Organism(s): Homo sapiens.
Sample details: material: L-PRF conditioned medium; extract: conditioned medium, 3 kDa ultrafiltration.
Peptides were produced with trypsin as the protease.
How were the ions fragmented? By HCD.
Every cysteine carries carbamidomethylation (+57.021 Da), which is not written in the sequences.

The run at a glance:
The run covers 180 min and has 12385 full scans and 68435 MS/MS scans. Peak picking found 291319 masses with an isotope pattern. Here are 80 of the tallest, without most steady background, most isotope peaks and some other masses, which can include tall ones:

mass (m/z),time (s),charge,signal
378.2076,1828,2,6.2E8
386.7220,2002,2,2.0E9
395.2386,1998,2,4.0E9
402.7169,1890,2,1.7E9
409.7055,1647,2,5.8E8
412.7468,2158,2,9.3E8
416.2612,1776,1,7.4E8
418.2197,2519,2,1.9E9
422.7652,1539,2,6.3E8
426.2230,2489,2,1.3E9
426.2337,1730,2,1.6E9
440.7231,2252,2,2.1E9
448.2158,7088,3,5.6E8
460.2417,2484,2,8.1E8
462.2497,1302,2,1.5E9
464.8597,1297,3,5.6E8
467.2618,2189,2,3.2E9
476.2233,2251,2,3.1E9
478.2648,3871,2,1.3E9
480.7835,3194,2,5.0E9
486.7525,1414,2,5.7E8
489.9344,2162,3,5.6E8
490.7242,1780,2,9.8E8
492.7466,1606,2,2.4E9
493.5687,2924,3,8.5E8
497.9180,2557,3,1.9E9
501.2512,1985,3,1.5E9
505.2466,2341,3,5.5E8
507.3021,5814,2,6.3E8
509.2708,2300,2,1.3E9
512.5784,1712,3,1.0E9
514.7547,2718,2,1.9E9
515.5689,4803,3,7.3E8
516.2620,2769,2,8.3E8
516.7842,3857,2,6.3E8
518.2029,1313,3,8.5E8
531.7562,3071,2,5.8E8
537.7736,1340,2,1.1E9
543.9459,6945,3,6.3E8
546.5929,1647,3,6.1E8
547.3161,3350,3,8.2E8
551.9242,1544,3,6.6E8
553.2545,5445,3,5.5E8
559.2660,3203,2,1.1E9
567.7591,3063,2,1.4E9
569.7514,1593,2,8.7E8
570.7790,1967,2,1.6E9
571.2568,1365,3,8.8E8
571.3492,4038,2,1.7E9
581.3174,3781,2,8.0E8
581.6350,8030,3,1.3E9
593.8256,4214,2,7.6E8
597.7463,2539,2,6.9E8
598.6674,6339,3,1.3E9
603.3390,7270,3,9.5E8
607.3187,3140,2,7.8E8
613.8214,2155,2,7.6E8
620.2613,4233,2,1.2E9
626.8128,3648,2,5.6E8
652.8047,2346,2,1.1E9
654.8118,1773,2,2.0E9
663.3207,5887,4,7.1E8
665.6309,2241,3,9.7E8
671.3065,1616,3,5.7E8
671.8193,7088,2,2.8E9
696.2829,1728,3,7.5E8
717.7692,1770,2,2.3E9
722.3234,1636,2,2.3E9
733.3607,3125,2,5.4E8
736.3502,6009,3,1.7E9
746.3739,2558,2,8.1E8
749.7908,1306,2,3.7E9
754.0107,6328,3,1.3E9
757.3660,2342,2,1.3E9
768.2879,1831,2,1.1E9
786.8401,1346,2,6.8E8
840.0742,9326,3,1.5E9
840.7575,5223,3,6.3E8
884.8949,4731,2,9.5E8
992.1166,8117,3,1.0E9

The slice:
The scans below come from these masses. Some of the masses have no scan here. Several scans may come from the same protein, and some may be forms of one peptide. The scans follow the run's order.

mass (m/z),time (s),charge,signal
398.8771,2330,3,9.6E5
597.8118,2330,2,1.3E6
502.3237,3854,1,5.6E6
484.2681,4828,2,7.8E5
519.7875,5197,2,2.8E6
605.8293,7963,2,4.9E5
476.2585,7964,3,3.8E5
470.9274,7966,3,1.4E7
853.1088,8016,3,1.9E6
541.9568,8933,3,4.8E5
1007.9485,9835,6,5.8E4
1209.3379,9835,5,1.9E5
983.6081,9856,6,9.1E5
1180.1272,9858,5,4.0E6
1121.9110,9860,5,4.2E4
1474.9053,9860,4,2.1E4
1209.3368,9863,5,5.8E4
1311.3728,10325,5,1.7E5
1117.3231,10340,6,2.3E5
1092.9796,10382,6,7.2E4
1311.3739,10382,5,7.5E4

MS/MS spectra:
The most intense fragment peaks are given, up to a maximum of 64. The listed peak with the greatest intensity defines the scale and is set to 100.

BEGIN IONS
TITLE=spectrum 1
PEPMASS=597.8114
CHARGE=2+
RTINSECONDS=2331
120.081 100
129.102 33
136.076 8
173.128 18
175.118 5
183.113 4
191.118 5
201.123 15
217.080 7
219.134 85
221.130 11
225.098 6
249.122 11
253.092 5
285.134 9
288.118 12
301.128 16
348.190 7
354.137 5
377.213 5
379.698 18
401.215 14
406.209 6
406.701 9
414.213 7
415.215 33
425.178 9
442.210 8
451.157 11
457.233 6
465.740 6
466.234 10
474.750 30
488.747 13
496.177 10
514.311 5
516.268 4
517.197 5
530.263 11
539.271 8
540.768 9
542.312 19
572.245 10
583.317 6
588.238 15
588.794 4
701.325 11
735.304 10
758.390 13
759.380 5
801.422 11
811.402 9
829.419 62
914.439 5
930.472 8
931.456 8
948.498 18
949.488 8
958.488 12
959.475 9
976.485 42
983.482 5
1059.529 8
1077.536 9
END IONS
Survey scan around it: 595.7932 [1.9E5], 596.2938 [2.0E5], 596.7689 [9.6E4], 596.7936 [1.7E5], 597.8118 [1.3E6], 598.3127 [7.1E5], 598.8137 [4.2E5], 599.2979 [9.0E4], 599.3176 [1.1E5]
Interpretation: KLYHSEAFTV 98%
Fragment ions: 120.081 = imm. F, 136.076 = imm. Y, 201.123 = y2-H2O, 217.080 = int. SE, 219.134 = y2, 221.130 = int. FT-CO, 225.098 = int. HS, 249.122 = int. FT, 288.118 = int. SEA, 301.128 = int. YH, 348.190 = y3-H2O, 379.698 = b6++, 406.209 = b7-H2O++, 406.701 = b7-NH3++, 414.213 = int. LYH, 415.215 = b7++, 425.178 = int. HSEA, 488.747 = b8++, 514.311 = a4, 530.263 = b9-H2O++, 539.271 = b9++, 542.312 = b4, 758.390 = b6, 801.422 = a7, 811.402 = b7-H2O, 829.419 = b7, 948.498 = a8, 958.488 = b8-H2O, 959.475 = b8-NH3, 976.485 = b8, 1059.529 = b9-H2O, 1077.536 = b9

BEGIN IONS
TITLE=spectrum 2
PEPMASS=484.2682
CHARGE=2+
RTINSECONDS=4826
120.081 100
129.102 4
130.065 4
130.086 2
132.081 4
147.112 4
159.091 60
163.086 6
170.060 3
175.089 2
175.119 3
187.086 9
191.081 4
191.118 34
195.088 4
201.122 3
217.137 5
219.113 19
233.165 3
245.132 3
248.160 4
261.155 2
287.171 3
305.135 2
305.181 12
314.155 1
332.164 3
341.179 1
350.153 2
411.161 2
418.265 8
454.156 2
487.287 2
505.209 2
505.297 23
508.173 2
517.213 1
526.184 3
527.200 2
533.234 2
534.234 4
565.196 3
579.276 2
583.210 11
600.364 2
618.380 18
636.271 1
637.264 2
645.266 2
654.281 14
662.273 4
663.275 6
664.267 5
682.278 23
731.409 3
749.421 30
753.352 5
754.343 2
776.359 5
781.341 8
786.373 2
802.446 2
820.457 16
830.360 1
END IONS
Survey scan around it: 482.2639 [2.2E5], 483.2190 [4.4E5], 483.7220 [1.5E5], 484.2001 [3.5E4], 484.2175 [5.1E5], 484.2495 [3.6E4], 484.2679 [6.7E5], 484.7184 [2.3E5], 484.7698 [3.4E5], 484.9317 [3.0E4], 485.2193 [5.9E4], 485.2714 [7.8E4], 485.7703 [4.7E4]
Interpretation: FAMLSLGTK 99%
Fragment ions: 120.081 = imm. F, 129.102 = y1-H2O, 130.086 = y1-NH3, 147.112 = y1, 191.118 = a2, 201.122 = y4-NH3++, 217.137 = int. ML-CO, 219.113 = b2, 245.132 = int. ML, 248.160 = y2, 287.171 = y3-H2O, 305.181 = y3, 314.155 = int. MLS-H2O, 332.164 = int. MLS, 350.153 = b3, 418.265 = y4, 487.287 = y5-H2O, 505.297 = y5, 600.364 = y6-H2O, 618.380 = y6, 731.409 = y7-H2O, 749.421 = y7, 802.446 = y8-H2O, 820.457 = y8

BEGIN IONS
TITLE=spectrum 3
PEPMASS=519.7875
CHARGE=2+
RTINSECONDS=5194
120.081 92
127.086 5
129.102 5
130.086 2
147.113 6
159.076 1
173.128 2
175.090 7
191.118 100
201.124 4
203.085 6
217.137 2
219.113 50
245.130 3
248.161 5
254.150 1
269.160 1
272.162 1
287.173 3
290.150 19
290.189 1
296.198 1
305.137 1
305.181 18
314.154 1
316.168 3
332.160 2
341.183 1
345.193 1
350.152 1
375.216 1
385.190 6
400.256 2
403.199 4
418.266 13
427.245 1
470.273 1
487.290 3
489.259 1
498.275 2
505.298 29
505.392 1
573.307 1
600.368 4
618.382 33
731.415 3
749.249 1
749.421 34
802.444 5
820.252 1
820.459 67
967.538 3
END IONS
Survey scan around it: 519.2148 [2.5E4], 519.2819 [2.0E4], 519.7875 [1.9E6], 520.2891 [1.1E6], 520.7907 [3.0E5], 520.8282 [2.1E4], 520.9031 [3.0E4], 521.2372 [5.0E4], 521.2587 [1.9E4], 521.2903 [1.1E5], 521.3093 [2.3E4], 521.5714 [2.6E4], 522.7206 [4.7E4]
Relative to scan 2, the neutral mass is about 71.04 Da heavier. Shared peaks include scan 2's y1, y2, y3, y4, y5, y6, y7 and y8. Moved by the same mass: scan 2's b2 to 290.150 (b3 here).
Interpretation: AFAMLSLGTK 99%
Fragment ions: 120.081 = imm. F, 129.102 = y1-H2O, 130.086 = y1-NH3, 147.113 = y1, 159.076 = int. GT, 173.128 = int. LS-CO, 175.090 = int. AM-CO, 191.118 = a2, 201.124 = int. LS, 203.085 = int. AM, 217.137 = int. ML-CO, 219.113 = b2, 245.130 = int. ML, 248.161 = y2, 254.150 = int. LGT-H2O, 272.162 = int. LGT, 287.173 = y3-H2O, 290.150 = b3, 305.181 = y3, 316.168 = int. AML, 350.152 = int. FAM, 375.216 = y7++, 400.256 = y4-H2O, 403.199 = int. AMLS, 418.266 = y4, 487.290 = y5-H2O, 505.298 = y5, 600.368 = y6-H2O, 618.382 = y6, 731.415 = y7-H2O, 749.421 = y7, 802.444 = y8-H2O, 820.459 = y8

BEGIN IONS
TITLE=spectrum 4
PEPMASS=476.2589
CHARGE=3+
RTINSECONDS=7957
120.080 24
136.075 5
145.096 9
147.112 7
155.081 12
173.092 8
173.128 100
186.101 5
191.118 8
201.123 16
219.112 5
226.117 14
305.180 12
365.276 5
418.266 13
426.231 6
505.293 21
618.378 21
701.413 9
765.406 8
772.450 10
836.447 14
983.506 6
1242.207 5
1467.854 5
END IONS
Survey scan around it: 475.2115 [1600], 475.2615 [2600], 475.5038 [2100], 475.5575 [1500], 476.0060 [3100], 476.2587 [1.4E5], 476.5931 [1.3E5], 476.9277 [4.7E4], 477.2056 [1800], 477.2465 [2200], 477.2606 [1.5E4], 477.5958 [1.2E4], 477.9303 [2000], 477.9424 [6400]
Relative to scan 3, this peptide measures about 388.19 Da heavier. Shared peaks include scan 3's y1, y3, y4, y5 and y6.
Interpretation: SIATAFAM[+15.9949]LSLGTK 99%
Fragment ions: 120.080 = imm. F, 145.096 = int. AT-CO, 147.112 = y1, 155.081 = int. AT-H2O, 173.092 = int. AT, 173.128 = a2, 191.118 = int. AF-CO, 201.123 = b2, 219.112 = int. AF, 305.180 = y3, 418.266 = y4, 426.231 = b5-H2O, 505.293 = y5, 618.378 = y6, 701.413 = y7-CH4SO, 765.406 = y7, 772.450 = y8-CH4SO, 836.447 = y8, 983.506 = y9

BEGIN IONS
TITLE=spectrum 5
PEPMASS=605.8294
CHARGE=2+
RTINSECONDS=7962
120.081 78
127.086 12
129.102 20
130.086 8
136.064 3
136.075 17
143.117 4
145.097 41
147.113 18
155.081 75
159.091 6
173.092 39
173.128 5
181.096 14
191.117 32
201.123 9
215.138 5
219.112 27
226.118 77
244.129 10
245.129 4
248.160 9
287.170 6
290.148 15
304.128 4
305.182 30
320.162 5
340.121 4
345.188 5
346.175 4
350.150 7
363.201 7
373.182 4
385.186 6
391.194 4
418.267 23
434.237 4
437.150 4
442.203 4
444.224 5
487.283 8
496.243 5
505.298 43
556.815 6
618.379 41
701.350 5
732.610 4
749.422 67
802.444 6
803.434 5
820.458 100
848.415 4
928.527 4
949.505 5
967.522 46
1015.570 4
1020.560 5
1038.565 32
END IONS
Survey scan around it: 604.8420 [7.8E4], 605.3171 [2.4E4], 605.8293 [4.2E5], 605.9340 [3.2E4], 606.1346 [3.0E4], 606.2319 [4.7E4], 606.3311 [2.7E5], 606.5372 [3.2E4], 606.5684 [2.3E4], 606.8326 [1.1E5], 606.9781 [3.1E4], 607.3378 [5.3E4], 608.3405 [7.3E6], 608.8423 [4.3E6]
Relative to scan 3, the neutral mass is about 172.08 Da heavier. The peaks in common include scan 3's y1, y2, y3, y4, y5, y6, y7 and y8. Moved by the same mass: that scan's b2 to 391.194 (b4 here).
Interpretation: ATAFAMLSLGTK 99%
Fragment ions: 120.081 = imm. F, 129.102 = y1-H2O, 130.086 = y1-NH3, 145.097 = a2, 147.113 = y1, 155.081 = b2-H2O, 173.092 = b2, 173.128 = int. LS-CO, 191.117 = int. AF-CO, 201.123 = int. LS, 219.112 = int. AF, 226.118 = b3-H2O, 244.129 = b3, 248.160 = y2, 287.170 = y3-H2O, 290.148 = int. AFA, 305.182 = y3, 320.162 = int. TAF, 350.150 = int. FAM, 363.201 = a4, 373.182 = b4-H2O, 391.194 = b4, 418.267 = y4, 444.224 = b5-H2O, 487.283 = y5-H2O, 505.298 = y5, 618.379 = y6, 749.422 = y7, 802.444 = y8-H2O, 803.434 = y8-NH3, 820.458 = y8, 967.522 = y9, 1020.560 = y10-H2O, 1038.565 = y10

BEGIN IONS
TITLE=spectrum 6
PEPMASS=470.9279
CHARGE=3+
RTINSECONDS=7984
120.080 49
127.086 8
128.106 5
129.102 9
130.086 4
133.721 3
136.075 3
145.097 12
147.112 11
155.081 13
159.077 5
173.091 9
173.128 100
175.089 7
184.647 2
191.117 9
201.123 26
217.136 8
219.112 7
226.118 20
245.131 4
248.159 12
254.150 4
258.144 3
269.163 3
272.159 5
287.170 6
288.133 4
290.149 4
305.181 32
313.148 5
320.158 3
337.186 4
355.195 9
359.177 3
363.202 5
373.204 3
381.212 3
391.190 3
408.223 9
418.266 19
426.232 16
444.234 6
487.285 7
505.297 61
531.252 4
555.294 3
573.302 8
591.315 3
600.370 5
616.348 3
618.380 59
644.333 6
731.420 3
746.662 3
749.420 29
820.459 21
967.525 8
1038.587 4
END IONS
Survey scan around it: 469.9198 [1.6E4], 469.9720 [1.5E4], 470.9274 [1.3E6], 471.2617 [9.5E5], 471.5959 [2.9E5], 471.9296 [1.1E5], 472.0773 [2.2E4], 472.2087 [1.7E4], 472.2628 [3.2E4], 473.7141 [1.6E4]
Compared with scan 4, this peptide measures about 15.99 Da lighter. Shared peaks include scan 4's b2, y1, y3, y4, y5 and y6. Moved by the same mass: scan 4's y7 to 749.420, y8 to 820.459, y9 to 967.525.
Interpretation: SIATAFAMLSLGTK 99%
Fragment ions: 120.080 = imm. F, 129.102 = y1-H2O, 130.086 = y1-NH3, 145.097 = int. AT-CO, 147.112 = y1, 155.081 = int. AT-H2O, 159.077 = int. GT, 173.091 = int. AT, 173.128 = a2, 191.117 = int. AF-CO, 201.123 = b2, 217.136 = int. ML-CO, 219.112 = int. AF, 245.131 = int. ML, 248.159 = y2, 254.150 = b3-H2O, 258.144 = int. SLG, 272.159 = b3, 287.170 = y3-H2O, 290.149 = int. AFA, 305.181 = y3, 320.158 = int. TAF, 355.195 = b4-H2O, 373.204 = b4, 418.266 = y4, 426.232 = b5-H2O, 487.285 = y5-H2O, 505.297 = y5, 573.302 = b6-H2O, 591.315 = b6, 600.370 = y6-H2O, 618.380 = y6, 644.333 = b7-H2O, 749.420 = y7, 820.459 = y8, 967.525 = y9

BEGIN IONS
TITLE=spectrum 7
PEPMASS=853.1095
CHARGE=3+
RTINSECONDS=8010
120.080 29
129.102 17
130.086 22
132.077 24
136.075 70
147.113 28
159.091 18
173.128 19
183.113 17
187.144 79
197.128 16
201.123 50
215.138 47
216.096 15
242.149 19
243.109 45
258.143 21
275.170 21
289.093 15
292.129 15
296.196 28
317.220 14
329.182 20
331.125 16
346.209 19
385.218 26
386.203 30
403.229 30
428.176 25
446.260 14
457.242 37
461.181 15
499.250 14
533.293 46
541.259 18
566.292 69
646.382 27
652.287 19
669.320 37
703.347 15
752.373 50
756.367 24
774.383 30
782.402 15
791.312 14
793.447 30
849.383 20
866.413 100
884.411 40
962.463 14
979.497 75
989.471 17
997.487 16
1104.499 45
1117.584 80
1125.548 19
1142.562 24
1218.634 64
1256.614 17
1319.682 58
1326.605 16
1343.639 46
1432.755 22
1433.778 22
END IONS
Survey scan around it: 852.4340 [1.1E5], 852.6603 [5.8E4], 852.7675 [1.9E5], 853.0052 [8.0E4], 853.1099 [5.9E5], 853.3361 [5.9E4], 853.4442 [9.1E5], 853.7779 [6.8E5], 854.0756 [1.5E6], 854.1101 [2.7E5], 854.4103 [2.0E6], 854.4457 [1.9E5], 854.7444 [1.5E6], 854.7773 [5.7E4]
Interpretation: TLNQPDSQLQLTTGN[-17.0265]GLFLSEGLK 70%
Fragment ions: 120.080 = imm. F, 129.102 = y1-H2O, 130.086 = y1-NH3, 147.113 = y1, 173.128 = int. LS-CO, 183.113 = int. LS-H2O, 187.144 = a2, 197.128 = b2-H2O, 201.123 = int. LS, 215.138 = b2, 216.096 = int. SQ, 242.149 = int. QL, 243.109 = int. NQ, 258.143 = y5-H2O++, 317.220 = y3, 329.182 = b3, 331.125 = int. DSQ, 428.176 = int. QPDS, 446.260 = y4, 457.242 = b4, 533.293 = y5, 541.259 = int. PDSQL, 646.382 = y6, 652.287 = b6-NH3, 669.320 = b6, 793.447 = y7, 866.413 = b8-H2O, 884.411 = b8, 979.497 = b9-H2O, 997.487 = b9, 1117.584 = y11, 1125.548 = b10, 1218.634 = y12, 1319.682 = y13, 1432.755 = y14

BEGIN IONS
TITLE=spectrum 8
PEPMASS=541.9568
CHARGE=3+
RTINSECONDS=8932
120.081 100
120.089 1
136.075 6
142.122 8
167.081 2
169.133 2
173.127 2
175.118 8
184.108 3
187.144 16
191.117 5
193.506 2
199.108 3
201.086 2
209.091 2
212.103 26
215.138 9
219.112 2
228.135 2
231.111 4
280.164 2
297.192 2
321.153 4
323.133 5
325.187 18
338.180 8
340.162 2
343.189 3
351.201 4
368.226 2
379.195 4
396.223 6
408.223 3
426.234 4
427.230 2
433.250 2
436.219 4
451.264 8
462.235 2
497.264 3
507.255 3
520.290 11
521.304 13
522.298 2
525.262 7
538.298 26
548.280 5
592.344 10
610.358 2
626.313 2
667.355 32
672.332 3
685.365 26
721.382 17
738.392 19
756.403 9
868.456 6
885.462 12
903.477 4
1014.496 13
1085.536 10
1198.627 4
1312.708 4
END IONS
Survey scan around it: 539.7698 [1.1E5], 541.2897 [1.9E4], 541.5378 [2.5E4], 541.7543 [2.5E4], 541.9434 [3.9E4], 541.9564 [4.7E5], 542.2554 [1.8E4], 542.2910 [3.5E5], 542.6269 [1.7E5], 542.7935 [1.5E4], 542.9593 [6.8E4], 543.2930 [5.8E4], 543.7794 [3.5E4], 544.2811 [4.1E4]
Interpretation: ITPNLAE[-18.0106]FAFSLYR 80%
Fragment ions: 120.081 = imm. F, 136.075 = imm. Y, 175.118 = y1, 184.108 = int. PN-CO, 187.144 = a2, 191.117 = int. FA-CO, 199.108 = int. TP, 212.103 = int. PN, 215.138 = b2, 219.112 = int. FA, 228.135 = int. NL, 321.153 = y2-NH3, 325.187 = int. PNL, 338.180 = y2, 343.189 = y5++, 396.223 = int. PNLA, 408.223 = b4-H2O, 426.234 = b4, 451.264 = y3, 507.255 = int. PNLAE[-18.0106], 520.290 = y4-H2O, 521.304 = b5-H2O, 522.298 = b5-NH3, 538.298 = y4, 592.344 = b6-H2O, 610.358 = b6, 667.355 = y5-H2O, 685.365 = y5, 721.382 = b7, 738.392 = y6-H2O, 756.403 = y6, 868.456 = b8, 885.462 = y7-H2O, 903.477 = y7, 1014.496 = y8, 1085.536 = y9, 1198.627 = y10

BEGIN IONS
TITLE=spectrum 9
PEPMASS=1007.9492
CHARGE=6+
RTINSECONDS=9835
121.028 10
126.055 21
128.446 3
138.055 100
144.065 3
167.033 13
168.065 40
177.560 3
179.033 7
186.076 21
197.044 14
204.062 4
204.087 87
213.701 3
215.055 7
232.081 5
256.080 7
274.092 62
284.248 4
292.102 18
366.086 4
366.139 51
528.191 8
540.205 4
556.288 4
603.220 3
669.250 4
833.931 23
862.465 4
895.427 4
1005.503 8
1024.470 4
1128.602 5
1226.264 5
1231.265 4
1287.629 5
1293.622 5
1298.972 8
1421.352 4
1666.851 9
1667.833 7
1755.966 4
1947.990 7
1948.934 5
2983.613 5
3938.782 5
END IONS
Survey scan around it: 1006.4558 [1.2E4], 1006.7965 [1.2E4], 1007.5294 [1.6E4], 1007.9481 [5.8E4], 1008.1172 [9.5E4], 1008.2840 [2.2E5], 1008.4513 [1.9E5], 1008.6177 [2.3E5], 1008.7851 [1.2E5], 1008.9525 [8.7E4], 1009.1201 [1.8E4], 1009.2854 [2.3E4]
Interpretation: ADTHDEILEGLNFNLTEIPEAQIHEGFQELLR, glycosylated (about 2351 Da of glycan, composition uncertain) 90%
Fragment ions: 138.055 = ox HexNAc fragment, 144.065 = ox HexNAc fragment, 168.065 = ox HexNAc-2H2O, 186.076 = ox HexNAc-H2O, 204.087 = ox HexNAc, 366.139 = ox HexHexNAc, 528.191 = ox Hex2HexNAc, 540.205 = b5, 556.288 = y14+++, 669.250 = b6, 833.931 = y14++, 862.465 = y7, 895.427 = b8, 1005.503 = y17++, 1024.470 = b9, 1128.602 = y9, 1231.265 = Y0+++, 1298.972 = Y1+++, 1666.851 = y14, 1947.990 = Y1++

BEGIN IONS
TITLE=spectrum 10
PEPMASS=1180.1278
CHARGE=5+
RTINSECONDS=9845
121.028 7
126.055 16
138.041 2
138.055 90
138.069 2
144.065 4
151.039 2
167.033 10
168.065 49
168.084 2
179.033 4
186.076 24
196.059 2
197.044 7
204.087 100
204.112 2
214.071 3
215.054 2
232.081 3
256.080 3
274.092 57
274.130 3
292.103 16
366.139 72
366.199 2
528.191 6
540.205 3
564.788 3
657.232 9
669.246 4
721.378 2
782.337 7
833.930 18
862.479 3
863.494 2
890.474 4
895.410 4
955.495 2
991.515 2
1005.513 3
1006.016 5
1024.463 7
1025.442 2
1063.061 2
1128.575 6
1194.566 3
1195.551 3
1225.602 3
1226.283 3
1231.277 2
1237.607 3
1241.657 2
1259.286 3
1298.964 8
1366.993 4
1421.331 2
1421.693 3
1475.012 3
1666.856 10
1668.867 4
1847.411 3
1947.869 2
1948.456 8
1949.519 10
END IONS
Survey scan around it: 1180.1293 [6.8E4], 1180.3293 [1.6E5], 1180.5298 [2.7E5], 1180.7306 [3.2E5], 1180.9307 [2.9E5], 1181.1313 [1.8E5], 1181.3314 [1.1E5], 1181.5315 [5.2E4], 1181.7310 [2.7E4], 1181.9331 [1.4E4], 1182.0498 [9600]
Interpretation: ADTHDEILEGLNFN[+2204.7724]LTEIPEAQIHEGFQELLR 90%
Fragment ions: 138.055 = ox HexNAc fragment, 144.065 = ox HexNAc fragment, 168.065 = ox HexNAc-2H2O, 186.076 = ox HexNAc-H2O, 204.087 = ox HexNAc, 274.092 = ox NeuAc-H2O, 292.103 = ox NeuAc, 366.139 = ox HexHexNAc, 528.191 = ox Hex2HexNAc, 540.205 = b5, 564.788 = y9++, 657.232 = ox HexHexNAcNeuAc, 669.246 = b6, 782.337 = b7, 833.930 = y14++, 862.479 = y7, 890.474 = y15++, 895.410 = b8, 991.515 = y8, 1005.513 = y17++, 1006.016 = y17++ isotope, 1024.463 = b9, 1128.575 = y9, 1194.566 = b11, 1231.277 = Y0+++, 1241.657 = y10, 1298.964 = Y1+++, 1666.856 = y14

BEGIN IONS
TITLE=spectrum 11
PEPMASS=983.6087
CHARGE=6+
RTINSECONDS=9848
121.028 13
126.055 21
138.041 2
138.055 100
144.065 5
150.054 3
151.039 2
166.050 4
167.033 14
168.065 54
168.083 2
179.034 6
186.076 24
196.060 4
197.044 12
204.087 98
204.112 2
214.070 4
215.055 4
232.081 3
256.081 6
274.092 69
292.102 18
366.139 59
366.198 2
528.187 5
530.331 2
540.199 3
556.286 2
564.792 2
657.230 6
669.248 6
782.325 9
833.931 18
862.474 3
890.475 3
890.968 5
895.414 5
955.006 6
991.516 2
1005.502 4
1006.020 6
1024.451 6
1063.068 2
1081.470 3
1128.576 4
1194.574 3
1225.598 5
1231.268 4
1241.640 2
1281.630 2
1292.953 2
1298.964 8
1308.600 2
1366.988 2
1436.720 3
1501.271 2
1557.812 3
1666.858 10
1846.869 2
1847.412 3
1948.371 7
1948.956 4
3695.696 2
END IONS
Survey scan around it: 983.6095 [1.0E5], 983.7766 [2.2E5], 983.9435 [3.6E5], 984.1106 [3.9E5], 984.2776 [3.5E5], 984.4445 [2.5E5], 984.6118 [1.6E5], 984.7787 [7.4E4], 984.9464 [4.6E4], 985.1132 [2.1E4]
Interpretation: ADTHDEILEGLNFN[+2204.7724]LTEIPEAQIHEGFQELLR 90%
Fragment ions: 138.055 = ox HexNAc fragment, 144.065 = ox HexNAc fragment, 168.065 = ox HexNAc-2H2O, 186.076 = ox HexNAc-H2O, 204.087 = ox HexNAc, 274.092 = ox NeuAc-H2O, 292.102 = ox NeuAc, 366.139 = ox HexHexNAc, 528.187 = ox Hex2HexNAc, 530.331 = y4, 540.199 = b5, 556.286 = y14+++, 564.792 = y9++, 657.230 = ox HexHexNAcNeuAc, 669.248 = b6, 782.325 = b7, 833.931 = y14++, 862.474 = y7, 890.475 = y15++, 895.414 = b8, 955.006 = y16++, 991.516 = y8, 1005.502 = y17++, 1024.451 = b9, 1081.470 = b10, 1128.576 = y9, 1194.574 = b11, 1231.268 = Y0+++, 1241.640 = y10, 1298.964 = Y1+++, 1308.600 = b12, 1666.858 = y14

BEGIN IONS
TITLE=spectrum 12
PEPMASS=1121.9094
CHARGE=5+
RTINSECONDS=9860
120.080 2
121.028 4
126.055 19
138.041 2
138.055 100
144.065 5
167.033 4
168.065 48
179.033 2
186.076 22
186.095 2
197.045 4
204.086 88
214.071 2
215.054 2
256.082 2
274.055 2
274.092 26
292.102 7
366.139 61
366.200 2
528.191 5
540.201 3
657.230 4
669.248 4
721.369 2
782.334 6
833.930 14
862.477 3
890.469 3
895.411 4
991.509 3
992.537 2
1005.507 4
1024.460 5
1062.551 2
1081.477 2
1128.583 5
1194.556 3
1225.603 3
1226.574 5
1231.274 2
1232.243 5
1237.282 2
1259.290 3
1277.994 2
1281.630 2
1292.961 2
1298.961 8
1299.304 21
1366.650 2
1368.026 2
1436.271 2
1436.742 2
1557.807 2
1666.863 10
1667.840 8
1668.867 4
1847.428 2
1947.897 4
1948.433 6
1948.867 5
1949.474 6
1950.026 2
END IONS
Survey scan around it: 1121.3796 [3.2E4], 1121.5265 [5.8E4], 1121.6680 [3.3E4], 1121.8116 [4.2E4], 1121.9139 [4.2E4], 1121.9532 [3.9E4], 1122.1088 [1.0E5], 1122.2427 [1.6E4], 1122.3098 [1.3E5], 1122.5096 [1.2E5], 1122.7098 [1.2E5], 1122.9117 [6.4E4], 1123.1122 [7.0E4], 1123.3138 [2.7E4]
Interpretation: ADTHDEILEGLNFN[+1913.6770]LTEIPEAQIHEGFQELLR 90%
Fragment ions: 120.080 = imm. F, 138.055 = ox HexNAc fragment, 144.065 = ox HexNAc fragment, 168.065 = ox HexNAc-2H2O, 186.076 = ox HexNAc-H2O, 204.086 = ox HexNAc, 274.092 = ox NeuAc-H2O, 292.102 = ox NeuAc, 366.139 = ox HexHexNAc, 528.191 = ox Hex2HexNAc, 540.201 = b5, 657.230 = ox HexHexNAcNeuAc, 669.248 = b6, 782.334 = b7, 833.930 = y14++, 862.477 = y7, 890.469 = y15++, 895.411 = b8, 991.509 = y8, 1005.507 = y17++, 1024.460 = b9, 1081.477 = b10, 1128.583 = y9, 1194.556 = b11, 1231.274 = Y0+++, 1298.961 = Y1+++, 1299.304 = Y1+++ isotope, 1366.650 = Y2+++, 1666.863 = y14

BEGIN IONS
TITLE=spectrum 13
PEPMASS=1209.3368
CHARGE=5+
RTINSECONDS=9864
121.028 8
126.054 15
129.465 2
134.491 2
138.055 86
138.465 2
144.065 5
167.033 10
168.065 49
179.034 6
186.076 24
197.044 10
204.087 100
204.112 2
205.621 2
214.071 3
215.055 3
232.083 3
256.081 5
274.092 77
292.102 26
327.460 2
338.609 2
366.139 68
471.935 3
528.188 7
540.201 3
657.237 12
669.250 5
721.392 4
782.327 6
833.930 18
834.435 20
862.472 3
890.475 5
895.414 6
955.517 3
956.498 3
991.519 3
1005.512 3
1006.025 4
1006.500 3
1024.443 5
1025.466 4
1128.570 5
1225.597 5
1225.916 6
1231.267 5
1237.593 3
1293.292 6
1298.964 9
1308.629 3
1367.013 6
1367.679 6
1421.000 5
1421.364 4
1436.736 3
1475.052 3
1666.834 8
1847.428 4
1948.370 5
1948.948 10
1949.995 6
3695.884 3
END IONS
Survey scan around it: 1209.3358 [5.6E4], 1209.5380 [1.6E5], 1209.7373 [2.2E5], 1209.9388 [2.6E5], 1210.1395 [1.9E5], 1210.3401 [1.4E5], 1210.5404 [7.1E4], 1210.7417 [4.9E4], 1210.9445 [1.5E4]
Interpretation: ADTHDEILEGLNFNLTEIPEAQIHEGFQELLR, glycosylated (about 2351 Da of glycan, composition uncertain) 90%
Fragment ions: 138.055 = ox HexNAc fragment, 144.065 = ox HexNAc fragment, 168.065 = ox HexNAc-2H2O, 186.076 = ox HexNAc-H2O, 204.087 = ox HexNAc, 366.139 = ox HexHexNAc, 528.188 = ox Hex2HexNAc, 540.201 = b5, 669.250 = b6, 782.327 = b7, 833.930 = y14++, 834.435 = y14++ isotope, 862.472 = y7, 890.475 = y15++, 895.414 = b8, 991.519 = y8, 1005.512 = y17++, 1024.443 = b9, 1128.570 = y9, 1231.267 = Y0+++, 1298.964 = Y1+++, 1308.629 = b12, 1666.834 = y14

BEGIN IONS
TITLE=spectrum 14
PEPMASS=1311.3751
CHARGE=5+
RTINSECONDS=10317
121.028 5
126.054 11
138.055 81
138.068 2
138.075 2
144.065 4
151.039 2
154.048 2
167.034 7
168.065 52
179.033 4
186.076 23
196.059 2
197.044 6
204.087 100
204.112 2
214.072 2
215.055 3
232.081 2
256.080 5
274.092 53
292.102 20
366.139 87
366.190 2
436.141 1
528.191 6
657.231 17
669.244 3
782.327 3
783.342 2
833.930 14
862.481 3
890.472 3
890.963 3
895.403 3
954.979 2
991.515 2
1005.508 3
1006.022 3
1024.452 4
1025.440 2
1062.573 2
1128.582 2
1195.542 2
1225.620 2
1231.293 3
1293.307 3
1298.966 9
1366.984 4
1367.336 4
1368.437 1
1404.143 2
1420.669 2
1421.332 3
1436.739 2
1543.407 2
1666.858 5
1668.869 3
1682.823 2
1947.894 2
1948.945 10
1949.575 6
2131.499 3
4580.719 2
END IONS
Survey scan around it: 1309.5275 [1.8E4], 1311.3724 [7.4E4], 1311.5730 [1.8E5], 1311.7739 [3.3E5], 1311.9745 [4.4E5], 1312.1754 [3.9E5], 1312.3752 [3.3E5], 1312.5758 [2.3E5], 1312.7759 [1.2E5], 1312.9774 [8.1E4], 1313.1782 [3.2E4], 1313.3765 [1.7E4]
Interpretation: ADTHDEILEGLNFN[+2861.0001]LTEIPEAQIHEGFQELLR 90%
Fragment ions: 138.055 = ox HexNAc fragment, 144.065 = ox HexNAc fragment, 168.065 = ox HexNAc-2H2O, 186.076 = ox HexNAc-H2O, 204.087 = ox HexNAc, 274.092 = ox NeuAc-H2O, 292.102 = ox NeuAc, 366.139 = ox HexHexNAc, 528.191 = ox Hex2HexNAc, 657.231 = ox HexHexNAcNeuAc, 669.244 = b6, 782.327 = b7, 833.930 = y14++, 862.481 = y7, 890.472 = y15++, 895.403 = b8, 954.979 = y16++, 991.515 = y8, 1005.508 = y17++, 1024.452 = b9, 1128.582 = y9, 1231.293 = Y0+++, 1298.966 = Y1+++, 1420.669 = Y3+++, 1666.858 = y14, 1682.823 = b15

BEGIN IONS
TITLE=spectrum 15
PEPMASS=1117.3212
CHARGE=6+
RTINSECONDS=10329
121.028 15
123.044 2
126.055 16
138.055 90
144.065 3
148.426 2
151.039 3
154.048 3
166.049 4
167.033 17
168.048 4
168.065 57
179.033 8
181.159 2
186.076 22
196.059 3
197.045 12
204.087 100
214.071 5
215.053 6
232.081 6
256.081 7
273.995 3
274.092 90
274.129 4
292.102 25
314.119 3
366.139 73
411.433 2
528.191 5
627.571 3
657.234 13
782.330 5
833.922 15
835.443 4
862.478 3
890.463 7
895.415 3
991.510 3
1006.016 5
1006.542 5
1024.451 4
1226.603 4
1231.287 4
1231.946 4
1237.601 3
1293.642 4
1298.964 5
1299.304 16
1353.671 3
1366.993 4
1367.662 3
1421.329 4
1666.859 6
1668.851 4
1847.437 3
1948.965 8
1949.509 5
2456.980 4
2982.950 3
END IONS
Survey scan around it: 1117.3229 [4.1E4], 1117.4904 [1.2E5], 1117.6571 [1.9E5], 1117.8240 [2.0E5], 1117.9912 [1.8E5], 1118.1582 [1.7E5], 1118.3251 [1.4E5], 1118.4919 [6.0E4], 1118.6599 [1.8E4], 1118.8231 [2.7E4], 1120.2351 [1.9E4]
Interpretation: ADTHDEILEGLNFNLTEIPEAQIHEGFQELLR, glycosylated (about 3007 Da of glycan, composition uncertain) 90%
Fragment ions: 138.055 = ox HexNAc fragment, 144.065 = ox HexNAc fragment, 168.065 = ox HexNAc-2H2O, 186.076 = ox HexNAc-H2O, 204.087 = ox HexNAc, 274.092 = ox NeuAc-H2O, 292.102 = ox NeuAc, 366.139 = ox HexHexNAc, 528.191 = ox Hex2HexNAc, 657.234 = ox HexHexNAcNeuAc, 782.330 = b7, 833.922 = y14++, 862.478 = y7, 890.463 = y15++, 895.415 = b8, 991.510 = y8, 1024.451 = b9, 1231.287 = Y0+++, 1298.964 = Y1+++, 1299.304 = Y1+++ isotope, 1666.859 = y14

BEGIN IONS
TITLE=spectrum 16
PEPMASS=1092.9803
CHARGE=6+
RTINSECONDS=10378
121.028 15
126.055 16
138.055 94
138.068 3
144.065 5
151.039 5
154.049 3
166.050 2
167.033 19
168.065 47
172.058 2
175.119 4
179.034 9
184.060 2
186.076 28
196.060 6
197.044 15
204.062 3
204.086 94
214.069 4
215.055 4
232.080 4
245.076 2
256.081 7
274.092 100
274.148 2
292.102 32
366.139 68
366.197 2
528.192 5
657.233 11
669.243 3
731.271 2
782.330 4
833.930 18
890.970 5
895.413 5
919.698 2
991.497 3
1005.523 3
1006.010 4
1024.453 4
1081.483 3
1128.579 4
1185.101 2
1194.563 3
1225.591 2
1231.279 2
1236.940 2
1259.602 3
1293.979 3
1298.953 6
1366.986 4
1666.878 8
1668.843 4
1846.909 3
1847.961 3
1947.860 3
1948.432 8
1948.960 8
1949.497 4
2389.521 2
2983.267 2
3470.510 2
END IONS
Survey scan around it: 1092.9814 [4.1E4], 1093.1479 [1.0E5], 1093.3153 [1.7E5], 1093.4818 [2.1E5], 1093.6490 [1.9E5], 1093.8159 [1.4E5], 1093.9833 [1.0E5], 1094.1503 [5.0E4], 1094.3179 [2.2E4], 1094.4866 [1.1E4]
Interpretation: ADTHDEILEGLNFN[+2861.0001]LTEIPEAQIHEGFQELLR 90%
Fragment ions: 138.055 = ox HexNAc fragment, 144.065 = ox HexNAc fragment, 168.065 = ox HexNAc-2H2O, 175.119 = y1, 186.076 = ox HexNAc-H2O, 204.086 = ox HexNAc, 245.076 = int. DE, 274.092 = ox NeuAc-H2O, 292.102 = ox NeuAc, 366.139 = ox HexHexNAc, 528.192 = ox Hex2HexNAc, 657.233 = ox HexHexNAcNeuAc, 669.243 = b6, 782.330 = b7, 833.930 = y14++, 895.413 = b8, 1005.523 = y17++, 1024.453 = b9, 1081.483 = b10, 1128.579 = y9, 1194.563 = b11, 1231.279 = Y0+++, 1298.953 = Y1+++

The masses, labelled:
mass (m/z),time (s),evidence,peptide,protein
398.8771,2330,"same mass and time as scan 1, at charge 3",KLYHSEAFTV,SERPINA1
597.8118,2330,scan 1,KLYHSEAFTV,SERPINA1
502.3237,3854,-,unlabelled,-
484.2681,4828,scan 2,FAMLSLGTK,SERPINA1 (or a close relative)
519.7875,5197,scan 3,AFAMLSLGTK,SERPINA1 (or a close relative)
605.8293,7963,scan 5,ATAFAMLSLGTK,SERPINA1
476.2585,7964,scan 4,SIATAFAM[+15.9949]LSLGTK,SERPINA1
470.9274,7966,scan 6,SIATAFAMLSLGTK,SERPINA1
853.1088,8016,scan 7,TLNQPDSQLQLTTGN[-17.0265]GLFLSEGLK (uncertain),"SERPINA1, if the peptide is right"
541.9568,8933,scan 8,ITPNLAE[-18.0106]FAFSLYR (uncertain),"SERPINA1, if the peptide is right"
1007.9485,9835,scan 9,ADTHDEILEGLNFNLTEIPEAQIHEGFQELLR carrying about 2351 Da of N-glycan of unsettled composition,SERPINA1
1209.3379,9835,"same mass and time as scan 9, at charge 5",ADTHDEILEGLNFNLTEIPEAQIHEGFQELLR carrying about 2351 Da of N-glycan of unsettled composition,SERPINA1
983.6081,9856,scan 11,ADTHDEILEGLNFN[+2204.7724]LTEIPEAQIHEGFQELLR,SERPINA1
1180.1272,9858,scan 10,ADTHDEILEGLNFN[+2204.7724]LTEIPEAQIHEGFQELLR,SERPINA1
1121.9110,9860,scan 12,ADTHDEILEGLNFN[+1913.6770]LTEIPEAQIHEGFQELLR,SERPINA1
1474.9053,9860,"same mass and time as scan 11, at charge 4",ADTHDEILEGLNFN[+2204.7724]LTEIPEAQIHEGFQELLR,SERPINA1
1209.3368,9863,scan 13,"ADTHDEILEGLNFNLTEIPEAQIHEGFQELLR with an N-glycan of about 2351 Da, composition not settled",SERPINA1
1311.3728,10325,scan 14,ADTHDEILEGLNFN[+2861.0001]LTEIPEAQIHEGFQELLR,SERPINA1
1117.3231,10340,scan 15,ADTHDEILEGLNFNLTEIPEAQIHEGFQELLR carrying about 3007 Da of N-glycan of unsettled composition,SERPINA1
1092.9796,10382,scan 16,ADTHDEILEGLNFN[+2861.0001]LTEIPEAQIHEGFQELLR,SERPINA1
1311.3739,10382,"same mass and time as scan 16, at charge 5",ADTHDEILEGLNFN[+2861.0001]LTEIPEAQIHEGFQELLR,SERPINA1

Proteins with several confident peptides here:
- Scans 1, 2, 3, 4, 5, 6, 9, 10, 11, 12, 13, 14, 15 and 16: 6 peptides of Alpha-1-antitrypsin (SERPINA1, P01009). These scans cover residues 80-125 and 160-169 of its 418 residues. 2 of the peptides could also come from a close relative. Scans 7 and 8 may belong here too.